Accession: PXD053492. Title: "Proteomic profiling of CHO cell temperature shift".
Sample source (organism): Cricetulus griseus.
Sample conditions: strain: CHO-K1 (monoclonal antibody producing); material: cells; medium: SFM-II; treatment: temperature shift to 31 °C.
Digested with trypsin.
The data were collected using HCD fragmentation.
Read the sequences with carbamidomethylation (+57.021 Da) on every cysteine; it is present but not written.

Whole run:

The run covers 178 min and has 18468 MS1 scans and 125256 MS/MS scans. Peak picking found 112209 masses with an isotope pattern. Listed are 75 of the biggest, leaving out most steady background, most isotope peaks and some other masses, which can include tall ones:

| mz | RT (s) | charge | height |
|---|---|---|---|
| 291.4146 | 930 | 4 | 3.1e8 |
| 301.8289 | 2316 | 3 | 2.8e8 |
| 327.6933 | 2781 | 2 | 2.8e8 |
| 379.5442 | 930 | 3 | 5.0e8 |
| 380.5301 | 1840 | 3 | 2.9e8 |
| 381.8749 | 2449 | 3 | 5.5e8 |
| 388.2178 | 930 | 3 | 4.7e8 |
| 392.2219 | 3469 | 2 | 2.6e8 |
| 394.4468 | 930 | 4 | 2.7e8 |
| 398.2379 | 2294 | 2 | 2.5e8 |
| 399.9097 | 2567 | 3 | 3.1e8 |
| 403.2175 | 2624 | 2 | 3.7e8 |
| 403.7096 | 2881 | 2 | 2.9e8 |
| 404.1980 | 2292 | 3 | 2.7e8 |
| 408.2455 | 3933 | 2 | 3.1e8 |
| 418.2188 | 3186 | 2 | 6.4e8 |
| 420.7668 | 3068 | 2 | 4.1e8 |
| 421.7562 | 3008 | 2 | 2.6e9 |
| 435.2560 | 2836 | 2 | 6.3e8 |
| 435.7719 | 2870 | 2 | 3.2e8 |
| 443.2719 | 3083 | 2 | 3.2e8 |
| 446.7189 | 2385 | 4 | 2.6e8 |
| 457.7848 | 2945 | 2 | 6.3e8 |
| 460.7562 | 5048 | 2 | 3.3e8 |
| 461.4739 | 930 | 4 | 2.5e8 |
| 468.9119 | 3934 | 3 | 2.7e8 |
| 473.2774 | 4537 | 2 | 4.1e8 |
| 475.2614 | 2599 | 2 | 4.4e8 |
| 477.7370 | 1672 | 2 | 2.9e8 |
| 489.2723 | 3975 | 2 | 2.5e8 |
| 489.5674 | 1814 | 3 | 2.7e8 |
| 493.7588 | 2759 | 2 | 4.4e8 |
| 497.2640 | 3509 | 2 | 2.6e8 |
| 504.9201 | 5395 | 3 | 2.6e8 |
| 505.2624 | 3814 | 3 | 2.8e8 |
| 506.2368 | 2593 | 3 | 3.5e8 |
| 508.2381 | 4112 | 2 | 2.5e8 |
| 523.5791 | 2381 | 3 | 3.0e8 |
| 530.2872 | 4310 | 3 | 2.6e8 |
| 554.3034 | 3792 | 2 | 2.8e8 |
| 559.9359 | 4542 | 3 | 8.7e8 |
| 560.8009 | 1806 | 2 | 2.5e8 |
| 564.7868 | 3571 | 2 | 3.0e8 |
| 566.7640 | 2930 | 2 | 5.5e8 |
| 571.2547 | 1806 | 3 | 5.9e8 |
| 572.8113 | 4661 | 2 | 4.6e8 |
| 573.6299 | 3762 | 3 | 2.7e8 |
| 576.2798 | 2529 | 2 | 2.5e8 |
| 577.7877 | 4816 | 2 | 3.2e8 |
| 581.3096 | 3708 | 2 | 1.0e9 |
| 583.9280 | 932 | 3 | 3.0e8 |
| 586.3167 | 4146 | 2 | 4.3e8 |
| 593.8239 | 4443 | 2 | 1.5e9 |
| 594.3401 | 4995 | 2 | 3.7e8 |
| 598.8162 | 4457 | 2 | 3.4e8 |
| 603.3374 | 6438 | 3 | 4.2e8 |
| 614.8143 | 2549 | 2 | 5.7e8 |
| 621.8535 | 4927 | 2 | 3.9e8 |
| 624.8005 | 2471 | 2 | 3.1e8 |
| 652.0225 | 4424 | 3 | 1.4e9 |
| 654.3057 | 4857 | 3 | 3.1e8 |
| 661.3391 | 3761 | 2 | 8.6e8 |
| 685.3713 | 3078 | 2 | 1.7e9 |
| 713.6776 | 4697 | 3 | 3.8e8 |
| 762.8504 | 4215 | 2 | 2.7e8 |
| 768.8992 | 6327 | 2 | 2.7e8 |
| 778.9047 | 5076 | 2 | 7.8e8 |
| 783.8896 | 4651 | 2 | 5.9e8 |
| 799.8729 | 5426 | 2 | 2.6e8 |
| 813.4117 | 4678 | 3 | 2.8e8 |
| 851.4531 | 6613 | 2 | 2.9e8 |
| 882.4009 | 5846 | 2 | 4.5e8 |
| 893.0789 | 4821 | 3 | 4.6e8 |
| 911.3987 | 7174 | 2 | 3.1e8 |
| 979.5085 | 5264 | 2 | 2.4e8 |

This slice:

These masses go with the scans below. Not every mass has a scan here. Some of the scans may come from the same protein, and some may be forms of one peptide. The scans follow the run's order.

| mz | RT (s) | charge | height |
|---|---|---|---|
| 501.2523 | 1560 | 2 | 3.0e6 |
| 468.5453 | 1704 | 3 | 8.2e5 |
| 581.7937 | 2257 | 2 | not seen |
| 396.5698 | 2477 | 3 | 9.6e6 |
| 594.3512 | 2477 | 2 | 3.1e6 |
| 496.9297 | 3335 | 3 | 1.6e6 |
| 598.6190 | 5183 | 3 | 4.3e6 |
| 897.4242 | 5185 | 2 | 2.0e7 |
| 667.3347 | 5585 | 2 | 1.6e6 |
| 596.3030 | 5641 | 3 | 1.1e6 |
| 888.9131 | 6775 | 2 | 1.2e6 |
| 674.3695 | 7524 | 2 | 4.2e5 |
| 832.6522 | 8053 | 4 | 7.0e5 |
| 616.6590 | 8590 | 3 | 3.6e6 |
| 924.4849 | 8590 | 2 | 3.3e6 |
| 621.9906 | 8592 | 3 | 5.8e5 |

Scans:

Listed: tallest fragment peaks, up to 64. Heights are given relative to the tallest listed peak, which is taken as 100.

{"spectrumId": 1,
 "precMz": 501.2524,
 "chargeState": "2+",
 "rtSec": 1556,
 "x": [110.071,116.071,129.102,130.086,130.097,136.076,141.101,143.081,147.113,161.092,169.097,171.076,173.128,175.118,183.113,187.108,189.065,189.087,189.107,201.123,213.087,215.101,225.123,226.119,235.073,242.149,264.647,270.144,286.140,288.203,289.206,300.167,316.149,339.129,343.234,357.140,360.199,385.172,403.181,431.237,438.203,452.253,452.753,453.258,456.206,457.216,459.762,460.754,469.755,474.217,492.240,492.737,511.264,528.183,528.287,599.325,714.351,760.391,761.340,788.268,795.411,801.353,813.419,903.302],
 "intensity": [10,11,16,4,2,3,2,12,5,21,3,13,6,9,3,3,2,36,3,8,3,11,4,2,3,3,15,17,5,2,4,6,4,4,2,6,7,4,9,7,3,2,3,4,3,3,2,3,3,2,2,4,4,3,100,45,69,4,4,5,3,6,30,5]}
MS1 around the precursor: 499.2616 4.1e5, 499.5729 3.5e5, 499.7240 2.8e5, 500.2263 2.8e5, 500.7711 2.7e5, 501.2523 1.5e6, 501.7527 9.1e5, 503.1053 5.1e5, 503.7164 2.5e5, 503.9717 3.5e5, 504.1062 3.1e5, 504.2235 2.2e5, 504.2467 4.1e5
Sequence: STVDAPAGAGR 0.99
Source protein: T-complex protein 1 subunit eta (Cct7, A0A8C2LPX1)
Fragment annotation: 175.118 (y1), 360.199 (y4), 431.237 (y5), 528.287 (y6), 264.647 (y6++), 599.325 (y7), 300.167 (y7++), 714.351 (y8), 813.419 (y9), 189.087 (b2), 403.181 (b4), 474.217 (b5), 511.264 (y6-NH3), 795.411 (y9-H2O), 171.076 (b2-H2O), 270.144 (b3-H2O), 385.172 (b4-H2O), 456.206 (b5-H2O), 161.092 (a2), 492.737 (p-NH3++), 141.101 (int(AP-CO)), 169.097 (int(AP)), 173.128 (int(TV-CO)), 183.113 (int(TV-H2O)), 187.108 (int(VD-CO)), 201.123 (int(TV)), 215.101 (int(VD)), 226.119 (int(PAG)), 286.140 (int(VDA)), 316.149 (int(TVD))

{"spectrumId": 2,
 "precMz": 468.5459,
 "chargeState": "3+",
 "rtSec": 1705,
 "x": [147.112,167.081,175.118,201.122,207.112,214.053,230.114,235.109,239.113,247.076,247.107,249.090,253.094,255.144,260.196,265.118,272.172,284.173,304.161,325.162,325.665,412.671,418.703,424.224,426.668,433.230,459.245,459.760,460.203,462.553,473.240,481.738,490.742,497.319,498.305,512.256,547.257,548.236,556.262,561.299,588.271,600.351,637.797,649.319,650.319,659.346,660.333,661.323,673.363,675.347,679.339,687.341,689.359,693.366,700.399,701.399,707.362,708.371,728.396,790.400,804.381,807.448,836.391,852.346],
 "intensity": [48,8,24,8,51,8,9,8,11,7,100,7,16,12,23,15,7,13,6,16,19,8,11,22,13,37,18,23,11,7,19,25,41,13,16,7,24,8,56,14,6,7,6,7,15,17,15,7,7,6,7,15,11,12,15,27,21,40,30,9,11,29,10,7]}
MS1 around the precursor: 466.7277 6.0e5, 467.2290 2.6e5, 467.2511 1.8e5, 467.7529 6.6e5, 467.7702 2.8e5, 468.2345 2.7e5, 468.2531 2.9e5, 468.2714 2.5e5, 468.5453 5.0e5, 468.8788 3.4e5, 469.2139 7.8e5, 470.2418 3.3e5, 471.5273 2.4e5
Sequence: EYMDHTETHLK 0.99
Source protein: DNA replication complex GINS protein SLD5 (I79_010104, G3HHI5)
Fragment annotation: 147.112 (y1), 260.196 (y2), 498.305 (y4), 728.396 (y6), 433.230 (y7++), 490.742 (y8++), 556.262 (y9++), 637.797 (y10++), 424.224 (y7-H2O++), 481.738 (y8-H2O++), 547.257 (y9-H2O++), 265.118 (a2)

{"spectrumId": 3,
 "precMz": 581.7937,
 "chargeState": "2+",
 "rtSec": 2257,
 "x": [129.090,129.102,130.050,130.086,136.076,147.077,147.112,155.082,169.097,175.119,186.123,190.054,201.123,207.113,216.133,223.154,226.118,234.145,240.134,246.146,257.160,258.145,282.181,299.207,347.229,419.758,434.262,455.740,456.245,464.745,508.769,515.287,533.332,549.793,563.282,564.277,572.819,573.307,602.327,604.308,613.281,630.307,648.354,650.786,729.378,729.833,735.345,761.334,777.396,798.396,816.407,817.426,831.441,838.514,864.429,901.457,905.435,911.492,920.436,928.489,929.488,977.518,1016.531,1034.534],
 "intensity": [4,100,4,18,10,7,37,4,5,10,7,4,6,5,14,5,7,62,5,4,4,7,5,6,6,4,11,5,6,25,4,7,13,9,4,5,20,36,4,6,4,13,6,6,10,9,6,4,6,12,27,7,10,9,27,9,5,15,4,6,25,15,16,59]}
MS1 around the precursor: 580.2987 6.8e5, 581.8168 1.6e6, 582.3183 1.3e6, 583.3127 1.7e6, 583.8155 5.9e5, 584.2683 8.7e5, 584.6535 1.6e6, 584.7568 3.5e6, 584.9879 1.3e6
Sequence: YAPGATSVSPGR 0.90
Source protein: Sacsin (Sacs, A0A8C2N2I9)
Fragment annotation: 175.119 (y1), 515.287 (y5), 602.327 (y6), 831.441 (y9), 928.489 (y10), 464.745 (y10++), 455.740 (y10-H2O++), 207.113 (a2), 136.076 (Imm-Y)
Probably co-isolated: KGLSEDVSISK [z=2] - 147.112 (y1), 186.123 (b2), 234.145 (y2), 299.207 (b3), 347.229 (y3), 434.262 (y4), 533.332 (y5), 630.307 (b6), 648.354 (y6), 729.378 (b7), 777.396 (y7), 816.407 (b8), 864.429 (y8), 977.518 (y9), 1016.531 (b10), 1034.534 (y10)

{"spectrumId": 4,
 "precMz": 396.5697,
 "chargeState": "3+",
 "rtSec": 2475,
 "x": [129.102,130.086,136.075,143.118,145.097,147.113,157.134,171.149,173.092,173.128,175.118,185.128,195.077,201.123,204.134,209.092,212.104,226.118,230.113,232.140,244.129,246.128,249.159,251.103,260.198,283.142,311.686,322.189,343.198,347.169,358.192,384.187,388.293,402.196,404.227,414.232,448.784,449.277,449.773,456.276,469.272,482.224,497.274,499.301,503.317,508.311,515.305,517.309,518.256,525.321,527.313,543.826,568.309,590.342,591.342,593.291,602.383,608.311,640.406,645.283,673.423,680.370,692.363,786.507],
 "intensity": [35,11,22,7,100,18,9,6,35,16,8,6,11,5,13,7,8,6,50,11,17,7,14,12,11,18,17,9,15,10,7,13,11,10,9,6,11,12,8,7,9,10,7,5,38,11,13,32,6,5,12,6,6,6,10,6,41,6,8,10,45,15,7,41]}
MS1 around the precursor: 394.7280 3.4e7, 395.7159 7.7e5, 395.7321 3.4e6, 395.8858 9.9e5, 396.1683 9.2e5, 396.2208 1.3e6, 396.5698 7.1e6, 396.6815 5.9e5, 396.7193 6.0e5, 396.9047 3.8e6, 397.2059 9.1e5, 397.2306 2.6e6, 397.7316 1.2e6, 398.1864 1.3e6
Sequence: TATQLAVDKIK 0.99
Source protein: T-complex protein 1 subunit eta (Cct7, A0A8C2LPX1)
Fragment annotation: 147.113 (y1), 260.198 (y2), 388.293 (y3), 503.317 (y4), 602.383 (y5), 673.423 (y6), 786.507 (y7), 508.311 (y9++), 543.826 (y10++), 173.092 (b2), 402.196 (b4), 129.102 (y1-H2O), 130.086 (y1-NH3), 448.784 (y8-H2O++), 449.277 (y8-NH3++), 499.301 (y9-H2O++), 384.187 (b4-H2O), 497.274 (b5-H2O), 568.309 (b6-H2O), 145.097 (a2), 157.134 (int(LA-CO)), 185.128 (int(LA)), 212.104 (int(TQ-H2O)), 230.113 (int(TQ)), 244.129 (int(DK)), 343.198 (int(TQL)), 414.232 (int(ATQL))

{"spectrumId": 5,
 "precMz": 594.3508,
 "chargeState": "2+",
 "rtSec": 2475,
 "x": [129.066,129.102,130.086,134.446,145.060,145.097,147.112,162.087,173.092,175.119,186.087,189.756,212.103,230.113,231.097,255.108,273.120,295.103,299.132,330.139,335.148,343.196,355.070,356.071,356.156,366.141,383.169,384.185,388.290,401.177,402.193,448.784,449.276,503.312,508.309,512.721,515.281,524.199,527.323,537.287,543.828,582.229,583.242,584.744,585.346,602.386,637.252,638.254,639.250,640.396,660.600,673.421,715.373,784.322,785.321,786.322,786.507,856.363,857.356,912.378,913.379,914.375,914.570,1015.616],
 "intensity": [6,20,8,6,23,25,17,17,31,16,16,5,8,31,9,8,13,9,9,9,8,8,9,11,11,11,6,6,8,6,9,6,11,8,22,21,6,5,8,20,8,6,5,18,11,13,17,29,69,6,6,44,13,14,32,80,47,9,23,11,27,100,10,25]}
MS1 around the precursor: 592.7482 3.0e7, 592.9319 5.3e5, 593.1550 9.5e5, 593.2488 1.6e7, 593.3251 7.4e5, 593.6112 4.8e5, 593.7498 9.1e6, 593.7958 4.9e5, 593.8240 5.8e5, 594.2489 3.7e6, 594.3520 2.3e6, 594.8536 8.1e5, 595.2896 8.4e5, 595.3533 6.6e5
The same neutral mass as scan 4, at another charge and at about the same time. Shared peaks include that scan's y1, y3, y4, y5, y6, y7, y9++ and y10++.
Sequence: TATQLAVDKIK 0.99
Source protein: T-complex protein 1 subunit eta (Cct7, A0A8C2LPX1)
Fragment annotation: 147.112 (y1), 388.290 (y3), 503.312 (y4), 602.386 (y5), 673.421 (y6), 786.507 (y7), 914.570 (y8), 1015.616 (y9), 508.309 (y9++), 543.828 (y10++), 173.092 (b2), 402.193 (b4), 515.281 (b5), 129.102 (y1-H2O), 130.086 (y1-NH3), 448.784 (y8-H2O++), 449.276 (y8-NH3++), 384.185 (b4-H2O), 145.097 (a2), 585.346 (p-H2O++), 343.196 (int(TQL))

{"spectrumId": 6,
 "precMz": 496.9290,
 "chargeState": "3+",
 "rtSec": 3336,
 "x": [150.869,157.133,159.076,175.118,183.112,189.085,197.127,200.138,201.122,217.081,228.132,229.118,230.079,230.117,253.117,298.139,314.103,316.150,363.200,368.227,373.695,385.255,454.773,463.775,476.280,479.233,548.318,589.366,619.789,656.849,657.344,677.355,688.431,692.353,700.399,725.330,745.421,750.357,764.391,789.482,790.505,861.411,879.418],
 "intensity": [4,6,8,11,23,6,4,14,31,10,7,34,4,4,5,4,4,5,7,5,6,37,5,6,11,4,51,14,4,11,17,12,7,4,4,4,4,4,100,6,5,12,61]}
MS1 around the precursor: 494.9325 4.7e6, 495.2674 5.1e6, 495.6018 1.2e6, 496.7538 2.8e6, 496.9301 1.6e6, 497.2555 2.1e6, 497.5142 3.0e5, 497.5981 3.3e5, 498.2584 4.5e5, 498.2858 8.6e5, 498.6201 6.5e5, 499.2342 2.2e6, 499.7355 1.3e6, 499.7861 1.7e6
Sequence: SAQFEHTVLITSR 0.99
Source protein: Methionine aminopeptidase (Metap1d, G3GUB5)
Fragment annotation: 175.118 (y1), 363.200 (y3), 476.280 (y4), 589.366 (y5), 688.431 (y6), 789.482 (y7), 463.775 (y8++), 159.076 (b2), 454.773 (y8-H2O++), 656.849 (y11-H2O++), 657.344 (y11-NH3++)
Probably co-isolated: LDSEYPLR [z=2] - 229.118 (b2), 316.150 (b3), 385.255 (y3), 548.318 (y4), 677.355 (y5), 764.391 (y6), 879.418 (y7)

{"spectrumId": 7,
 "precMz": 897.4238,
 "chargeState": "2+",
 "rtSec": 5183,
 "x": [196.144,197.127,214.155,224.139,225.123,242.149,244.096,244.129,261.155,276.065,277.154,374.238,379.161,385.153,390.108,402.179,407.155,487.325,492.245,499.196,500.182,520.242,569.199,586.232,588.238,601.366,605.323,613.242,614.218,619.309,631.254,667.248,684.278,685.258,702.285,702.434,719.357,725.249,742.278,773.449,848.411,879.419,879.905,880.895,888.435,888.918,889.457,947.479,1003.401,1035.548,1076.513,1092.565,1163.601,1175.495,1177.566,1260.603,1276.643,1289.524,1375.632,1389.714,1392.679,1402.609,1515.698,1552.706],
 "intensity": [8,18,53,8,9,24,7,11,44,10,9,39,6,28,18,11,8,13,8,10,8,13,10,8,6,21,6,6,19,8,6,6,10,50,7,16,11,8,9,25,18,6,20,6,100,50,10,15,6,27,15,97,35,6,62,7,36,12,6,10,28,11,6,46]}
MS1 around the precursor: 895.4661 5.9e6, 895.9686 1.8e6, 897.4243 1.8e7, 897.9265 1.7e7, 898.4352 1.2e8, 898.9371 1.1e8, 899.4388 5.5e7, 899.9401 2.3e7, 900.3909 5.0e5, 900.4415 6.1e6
Sequence: QLCDNAGFDATNILNK 0.99
Source protein: T-complex protein 1 subunit eta (Cct7, A0A8C2LPX1)
Fragment annotation: 261.155 (y2), 374.238 (y3), 487.325 (y4), 601.366 (y5), 773.449 (y7), 1035.548 (y9), 1092.565 (y10), 1163.601 (y11), 1392.679 (y13), 1552.706 (y14), 242.149 (b2), 402.179 (b3), 631.254 (b5), 702.285 (b6), 244.129 (y2-NH3), 1375.632 (y13-NH3), 224.139 (b2-H2O), 225.123 (b2-NH3), 385.153 (b3-NH3), 499.196 (b4-H2O), 500.182 (b4-NH3), 613.242 (b5-H2O), 614.218 (b5-NH3), 684.278 (b6-H2O), 685.258 (b6-NH3), 742.278 (b7-NH3), 1003.401 (b9-H2O), 1289.524 (b12-H2O), 1402.609 (b13-H2O), 1515.698 (b14-H2O), 214.155 (a2), 888.918 (p-NH3++), 276.065 (int(CD)), 390.108 (int(CDN))

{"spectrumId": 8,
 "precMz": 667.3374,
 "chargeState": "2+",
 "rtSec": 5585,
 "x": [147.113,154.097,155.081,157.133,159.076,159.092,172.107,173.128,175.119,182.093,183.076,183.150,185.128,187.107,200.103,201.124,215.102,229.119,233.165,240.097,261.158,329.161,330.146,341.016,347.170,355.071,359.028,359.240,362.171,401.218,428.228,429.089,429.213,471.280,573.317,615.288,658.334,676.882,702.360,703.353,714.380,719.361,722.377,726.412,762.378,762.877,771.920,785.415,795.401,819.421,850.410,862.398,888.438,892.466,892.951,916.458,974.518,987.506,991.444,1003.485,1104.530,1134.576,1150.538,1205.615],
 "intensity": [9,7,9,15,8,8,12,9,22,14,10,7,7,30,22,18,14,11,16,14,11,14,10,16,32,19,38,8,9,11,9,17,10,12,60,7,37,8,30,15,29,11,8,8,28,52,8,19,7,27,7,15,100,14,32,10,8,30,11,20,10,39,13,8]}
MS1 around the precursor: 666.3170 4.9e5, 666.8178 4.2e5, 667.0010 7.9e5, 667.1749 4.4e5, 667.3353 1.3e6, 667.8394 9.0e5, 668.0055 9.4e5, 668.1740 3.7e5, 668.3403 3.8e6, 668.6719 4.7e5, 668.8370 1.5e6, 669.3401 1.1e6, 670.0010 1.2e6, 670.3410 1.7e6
Sequence: QAFVWEPAMVR 0.99
Source protein: T-complex protein 1 subunit eta (Cct7, A0A8C2LPX1)
Fragment annotation: 175.119 (y1), 573.317 (y5), 702.360 (y6), 888.438 (y7), 987.506 (y8), 1134.576 (y9), 1205.615 (y10), 200.103 (b2), 347.170 (b3), 182.093 (b2-H2O), 183.076 (b2-NH3), 329.161 (b3-H2O), 330.146 (b3-NH3), 428.228 (b4-H2O), 429.213 (b4-NH3), 615.288 (b5-NH3), 172.107 (a2), 658.334 (p-H2O++), 159.092 (Imm-W)

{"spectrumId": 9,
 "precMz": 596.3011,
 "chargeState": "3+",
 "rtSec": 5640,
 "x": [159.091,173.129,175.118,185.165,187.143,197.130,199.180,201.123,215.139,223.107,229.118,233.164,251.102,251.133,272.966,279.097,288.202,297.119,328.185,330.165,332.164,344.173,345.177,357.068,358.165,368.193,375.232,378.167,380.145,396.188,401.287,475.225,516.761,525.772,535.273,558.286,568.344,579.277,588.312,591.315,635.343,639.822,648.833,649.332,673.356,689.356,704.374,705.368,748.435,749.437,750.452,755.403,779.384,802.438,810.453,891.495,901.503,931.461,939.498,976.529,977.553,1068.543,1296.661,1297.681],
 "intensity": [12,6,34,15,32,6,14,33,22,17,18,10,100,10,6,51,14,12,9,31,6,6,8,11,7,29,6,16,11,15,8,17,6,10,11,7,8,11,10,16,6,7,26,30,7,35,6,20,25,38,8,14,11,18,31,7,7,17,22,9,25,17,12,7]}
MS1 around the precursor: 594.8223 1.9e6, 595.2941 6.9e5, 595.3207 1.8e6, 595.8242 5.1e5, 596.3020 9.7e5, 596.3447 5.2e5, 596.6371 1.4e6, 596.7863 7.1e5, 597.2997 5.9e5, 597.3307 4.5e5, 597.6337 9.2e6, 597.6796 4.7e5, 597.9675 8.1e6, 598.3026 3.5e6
Sequence: DYVIDLEEGSQHLIR 0.99
Source protein: DNA replication complex GINS protein SLD5 (I79_010104, G3HHI5)
Fragment annotation: 175.118 (y1), 288.202 (y2), 401.287 (y3), 810.453 (y7), 939.498 (y8), 1068.543 (y9), 591.315 (y10++), 1296.661 (y11), 648.833 (y11++), 705.368 (y12++), 279.097 (b2), 378.167 (b3), 525.772 (y9-H2O++), 639.822 (y11-H2O++), 251.102 (a2), 328.185 (int(VID)), 649.332 (y11++ 13C)

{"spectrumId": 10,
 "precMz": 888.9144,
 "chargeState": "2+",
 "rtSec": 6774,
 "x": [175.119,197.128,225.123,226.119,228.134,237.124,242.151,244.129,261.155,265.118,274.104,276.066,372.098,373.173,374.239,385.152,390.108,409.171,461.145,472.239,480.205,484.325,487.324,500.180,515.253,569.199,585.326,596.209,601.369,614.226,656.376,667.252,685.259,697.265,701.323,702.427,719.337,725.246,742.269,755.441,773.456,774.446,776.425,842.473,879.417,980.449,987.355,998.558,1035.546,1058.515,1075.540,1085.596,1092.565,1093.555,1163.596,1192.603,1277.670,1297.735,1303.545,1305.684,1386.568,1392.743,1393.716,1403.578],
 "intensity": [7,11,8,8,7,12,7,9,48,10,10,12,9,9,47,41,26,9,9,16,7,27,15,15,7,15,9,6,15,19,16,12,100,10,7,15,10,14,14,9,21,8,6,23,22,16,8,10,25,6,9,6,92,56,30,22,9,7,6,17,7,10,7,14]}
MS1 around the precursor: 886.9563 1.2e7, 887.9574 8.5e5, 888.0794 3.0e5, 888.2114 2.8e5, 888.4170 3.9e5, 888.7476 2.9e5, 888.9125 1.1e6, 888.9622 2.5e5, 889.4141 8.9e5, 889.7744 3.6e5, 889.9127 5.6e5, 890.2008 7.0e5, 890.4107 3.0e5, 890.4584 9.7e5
Compared with scan 7, this peptide measures about 17.02 Da lighter. Recurring here: that scan's y2, y3, y4, y5, y7, y9, y10 and y11. Moved by the same mass: scan 7's b2 to 225.123, b3 to 385.152, b5 to 614.226, b6 to 685.259.
Sequence: (pyro)-QLCDNAGFDATNILNK 0.99
Source protein: T-complex protein 1 subunit eta (Cct7, A0A8C2LPX1)
Fragment annotation: 261.155 (y2), 374.239 (y3), 487.324 (y4), 601.369 (y5), 702.427 (y6), 773.456 (y7), 1035.546 (y9), 1092.565 (y10), 1163.596 (y11), 1277.670 (y12), 225.123 (b2), 385.152 (b3), 500.180 (b4), 614.226 (b5), 685.259 (b6), 742.269 (b7), 1403.578 (b13), 244.129 (y2-NH3), 755.441 (y7-H2O), 1075.540 (y10-NH3), 596.209 (b5-H2O), 667.252 (b6-H2O), 725.246 (b7-NH3), 987.355 (b9-NH3), 1386.568 (b13-NH3), 197.128 (a2), 228.134 (int(NI)), 276.066 (int(CD)), 390.108 (int(CDN)), 461.145 (int(CDNA))
Probably co-isolated: LEGDMATIQVYEETSGVSVGDPVLR [z=3] - 175.119 (y1), 484.325 (y4), 656.376 (y6), 842.473 (y8), 998.558 (y10), 1058.515 (b10), 1085.596 (y11)

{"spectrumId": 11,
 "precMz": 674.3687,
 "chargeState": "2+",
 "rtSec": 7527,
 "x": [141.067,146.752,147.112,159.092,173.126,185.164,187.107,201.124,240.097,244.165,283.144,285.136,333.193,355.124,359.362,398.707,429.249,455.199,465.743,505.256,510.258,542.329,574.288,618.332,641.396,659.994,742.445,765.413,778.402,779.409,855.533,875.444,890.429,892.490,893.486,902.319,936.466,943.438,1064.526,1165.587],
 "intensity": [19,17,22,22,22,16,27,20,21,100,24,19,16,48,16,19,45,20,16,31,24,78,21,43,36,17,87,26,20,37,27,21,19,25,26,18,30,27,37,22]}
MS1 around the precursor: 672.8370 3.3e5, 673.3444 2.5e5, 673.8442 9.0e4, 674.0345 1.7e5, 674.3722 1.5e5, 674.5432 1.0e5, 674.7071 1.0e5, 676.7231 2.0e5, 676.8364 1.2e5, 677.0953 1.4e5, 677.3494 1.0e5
Sequence: not identified

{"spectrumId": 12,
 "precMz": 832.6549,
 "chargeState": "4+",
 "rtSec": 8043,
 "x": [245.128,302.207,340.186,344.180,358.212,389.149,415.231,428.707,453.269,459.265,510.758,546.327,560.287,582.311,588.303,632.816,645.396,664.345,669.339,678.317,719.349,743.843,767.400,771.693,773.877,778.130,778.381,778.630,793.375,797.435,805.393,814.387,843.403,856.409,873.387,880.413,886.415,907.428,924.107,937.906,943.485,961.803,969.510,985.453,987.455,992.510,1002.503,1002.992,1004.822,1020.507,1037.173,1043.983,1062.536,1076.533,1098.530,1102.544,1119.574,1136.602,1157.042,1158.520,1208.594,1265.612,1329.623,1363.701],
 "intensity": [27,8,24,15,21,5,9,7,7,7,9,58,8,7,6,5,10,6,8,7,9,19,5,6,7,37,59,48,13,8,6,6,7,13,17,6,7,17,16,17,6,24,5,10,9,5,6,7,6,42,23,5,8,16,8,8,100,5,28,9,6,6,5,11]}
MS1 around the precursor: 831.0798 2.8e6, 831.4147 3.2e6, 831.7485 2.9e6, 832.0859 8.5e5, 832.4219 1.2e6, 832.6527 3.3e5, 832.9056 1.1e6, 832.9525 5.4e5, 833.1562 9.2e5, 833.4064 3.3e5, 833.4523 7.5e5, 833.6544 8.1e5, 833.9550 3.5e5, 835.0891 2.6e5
Sequence: FAPELLESKPEIVECVMEQLEHMEGNLR 0.99
Source protein: DNA replication complex GINS protein SLD5 (I79_010104, G3HHI5)
Fragment annotation: 459.265 (y4), 588.303 (y5), 719.349 (y6), 856.409 (y7), 428.707 (y7++), 985.453 (y8), 1098.530 (y9), 678.317 (y11++), 743.843 (y12++), 793.375 (y13++), 873.387 (y14++), 937.906 (y15++), 987.455 (y16++), 1043.983 (y17++), 1157.042 (y19++), 771.693 (y19+++), 814.387 (y20+++), 843.403 (y21+++), 886.415 (y22+++), 924.107 (y23+++), 961.803 (y24+++), 1004.822 (y25+++), 1037.173 (y26+++), 778.130 (y26++++), 1208.594 (y10-H2O), 340.186 (int(PEL)), 389.149 (int(VEC)), 453.269 (int(PELL)), 582.311 (int(PELLE)), 778.381 (y26++++ 13C), 778.630 (y26++++ 13C2)

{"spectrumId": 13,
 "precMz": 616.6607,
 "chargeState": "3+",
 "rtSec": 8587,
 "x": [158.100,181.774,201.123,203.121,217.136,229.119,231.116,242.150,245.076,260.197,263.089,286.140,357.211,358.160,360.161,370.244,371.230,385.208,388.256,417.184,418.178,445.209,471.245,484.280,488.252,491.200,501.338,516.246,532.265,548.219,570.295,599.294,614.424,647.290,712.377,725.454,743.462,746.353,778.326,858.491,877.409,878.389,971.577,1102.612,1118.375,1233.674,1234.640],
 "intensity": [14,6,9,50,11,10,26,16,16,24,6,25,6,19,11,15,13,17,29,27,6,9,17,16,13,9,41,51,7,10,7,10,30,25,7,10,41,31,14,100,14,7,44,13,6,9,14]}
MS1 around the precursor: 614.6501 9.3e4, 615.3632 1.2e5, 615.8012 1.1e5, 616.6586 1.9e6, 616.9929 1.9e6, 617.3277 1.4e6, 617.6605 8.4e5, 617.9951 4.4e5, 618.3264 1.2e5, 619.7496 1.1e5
Sequence: MVVDAVMMLDELLQLK 0.99
Source protein: T-complex protein 1 subunit eta (Cct7, A0A8C2LPX1)
Fragment annotation: 260.197 (y2), 388.256 (y3), 501.338 (y4), 614.424 (y5), 743.462 (y6), 858.491 (y7), 971.577 (y8), 1102.612 (y9), 1233.674 (y10), 231.116 (b2), 445.209 (b4), 516.246 (b5), 746.353 (b7), 877.409 (b8), 370.244 (y3-H2O), 371.230 (y3-NH3), 725.454 (y6-H2O), 203.121 (a2), 488.252 (a5), 201.123 (int(LD-CO)), 229.119 (int(LD)), 242.150 (int(LQ)), 245.076 (int(DE)), 263.089 (int(MM)), 286.140 (int(VDA)), 358.160 (int(LDE)), 360.161 (int(MLD)), 385.208 (int(VVDA)), 471.245 (int(LDEL)), 484.280 (int(ELLQ)), 491.200 (int(MMLD))

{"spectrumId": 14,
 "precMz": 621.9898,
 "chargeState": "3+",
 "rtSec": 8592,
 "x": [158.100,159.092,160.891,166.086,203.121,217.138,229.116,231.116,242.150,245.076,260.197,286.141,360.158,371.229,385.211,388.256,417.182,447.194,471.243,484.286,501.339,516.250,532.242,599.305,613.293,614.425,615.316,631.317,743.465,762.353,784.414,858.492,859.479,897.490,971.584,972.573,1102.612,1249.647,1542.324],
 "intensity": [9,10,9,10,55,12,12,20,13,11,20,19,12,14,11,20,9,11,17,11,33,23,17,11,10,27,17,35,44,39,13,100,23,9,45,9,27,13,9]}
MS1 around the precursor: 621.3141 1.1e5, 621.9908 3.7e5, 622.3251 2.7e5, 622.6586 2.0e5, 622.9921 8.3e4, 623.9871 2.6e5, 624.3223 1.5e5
Relative to scan 13, this peptide measures about 15.99 Da heavier. Shared peaks include scan 13's y2, y3, y4, y5, y6, y7, y8 and y9. Moved by the same mass: scan 13's b7 to 762.353, y10 to 1249.647.
Sequence: MVVDAVM(ox)MLDELLQLK 0.90
Source protein: T-complex protein 1 subunit eta (Cct7, A0A8C2LPX1)
Fragment annotation: 260.197 (y2), 388.256 (y3), 501.339 (y4), 614.425 (y5), 743.465 (y6), 858.492 (y7), 971.584 (y8), 1102.612 (y9), 1249.647 (y10), 231.116 (b2), 516.250 (b5), 615.316 (b6), 762.353 (b7), 371.229 (y3-NH3), 203.121 (a2), 229.116 (int(LD)), 242.150 (int(LQ)), 245.076 (int(DE)), 286.141 (int(VDA)), 360.158 (int(MLD)), 385.211 (int(VVDA)), 471.243 (int(LDEL))

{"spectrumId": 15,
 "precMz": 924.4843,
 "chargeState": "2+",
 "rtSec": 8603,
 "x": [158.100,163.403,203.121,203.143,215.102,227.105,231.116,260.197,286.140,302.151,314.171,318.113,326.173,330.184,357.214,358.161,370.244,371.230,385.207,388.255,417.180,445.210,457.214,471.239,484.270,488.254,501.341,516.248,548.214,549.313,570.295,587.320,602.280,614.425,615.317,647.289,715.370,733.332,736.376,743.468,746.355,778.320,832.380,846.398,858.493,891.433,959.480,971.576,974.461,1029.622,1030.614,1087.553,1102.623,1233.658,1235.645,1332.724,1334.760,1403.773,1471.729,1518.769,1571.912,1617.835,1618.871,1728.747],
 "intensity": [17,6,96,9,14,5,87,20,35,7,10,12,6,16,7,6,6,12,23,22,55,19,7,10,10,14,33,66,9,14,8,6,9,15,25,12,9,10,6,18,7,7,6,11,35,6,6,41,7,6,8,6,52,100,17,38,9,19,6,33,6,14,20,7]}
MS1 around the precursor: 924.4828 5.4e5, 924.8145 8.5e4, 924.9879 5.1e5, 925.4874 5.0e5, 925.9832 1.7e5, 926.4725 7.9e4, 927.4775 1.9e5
Same neutral mass as scan 13, at another charge and at about the same time. The peaks in common include that scan's y3, y4, y5, y6, y7, y8, y9 and y10.
Sequence: MVVDAVMMLDELLQLK 0.99
Source protein: T-complex protein 1 subunit eta (Cct7, A0A8C2LPX1)
Fragment annotation: 260.197 (y2), 388.255 (y3), 501.341 (y4), 614.425 (y5), 743.468 (y6), 858.493 (y7), 971.576 (y8), 1102.623 (y9), 1233.658 (y10), 1332.724 (y11), 1403.773 (y12), 231.116 (b2), 330.184 (b3), 445.210 (b4), 516.248 (b5), 615.317 (b6), 746.355 (b7), 370.244 (y3-H2O), 371.230 (y3-NH3), 203.121 (a2), 488.254 (a5), 587.320 (a6), 215.102 (int(VD)), 286.140 (int(VDA)), 302.151 (int(AVM)), 314.171 (int(VVD)), 358.161 (int(LDE)), 385.207 (int(VVDA)), 417.180 (int(DAVM))

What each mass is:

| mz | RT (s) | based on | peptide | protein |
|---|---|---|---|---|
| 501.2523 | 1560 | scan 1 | STVDAPAGAGR | Cct7 |
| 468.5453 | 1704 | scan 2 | EYMDHTETHLK | DNA replication complex GINS protein SLD5 (G3HHI5) |
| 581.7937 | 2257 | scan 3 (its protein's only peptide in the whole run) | YAPGATSVSPGR | Sacs (rests on one peptide) |
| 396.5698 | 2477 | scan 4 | TATQLAVDKIK | Cct7 |
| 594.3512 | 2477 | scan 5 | TATQLAVDKIK | Cct7 |
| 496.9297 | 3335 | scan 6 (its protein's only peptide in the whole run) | SAQFEHTVLITSR | Metap1d (rests on one peptide) |
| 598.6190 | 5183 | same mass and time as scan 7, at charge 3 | QLCDNAGFDATNILNK | Cct7 |
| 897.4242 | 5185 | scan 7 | QLCDNAGFDATNILNK | Cct7 |
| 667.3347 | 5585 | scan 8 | QAFVWEPAMVR | Cct7 |
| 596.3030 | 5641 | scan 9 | DYVIDLEEGSQHLIR | DNA replication complex GINS protein SLD5 (G3HHI5) |
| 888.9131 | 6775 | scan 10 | (pyro)-QLCDNAGFDATNILNK | Cct7 |
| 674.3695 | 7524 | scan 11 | unknown | - |
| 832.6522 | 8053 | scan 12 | FAPELLESKPEIVECVMEQLEHMEGNLR | DNA replication complex GINS protein SLD5 (G3HHI5) |
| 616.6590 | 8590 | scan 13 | MVVDAVMMLDELLQLK | Cct7 |
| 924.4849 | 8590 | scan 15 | MVVDAVMMLDELLQLK | Cct7 |
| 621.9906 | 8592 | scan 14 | MVVDAVM(ox)MLDELLQLK | Cct7 |

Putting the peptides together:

- Scans 1, 4, 5, 7, 8, 10, 13, 14 and 15: 5 peptides of T-complex protein 1 subunit eta (Cct7, A0A8C2LPX1). These scans cover residues 127-137, 178-193, 448-463, 489-499 and 525-535 of its 543 residues.
- Scans 2, 9 and 12: 3 peptides of DNA replication complex GINS protein SLD5 (I79_010104, G3HHI5). These scans cover residues 191-218, 284-294 and 345-359 of its 375 residues.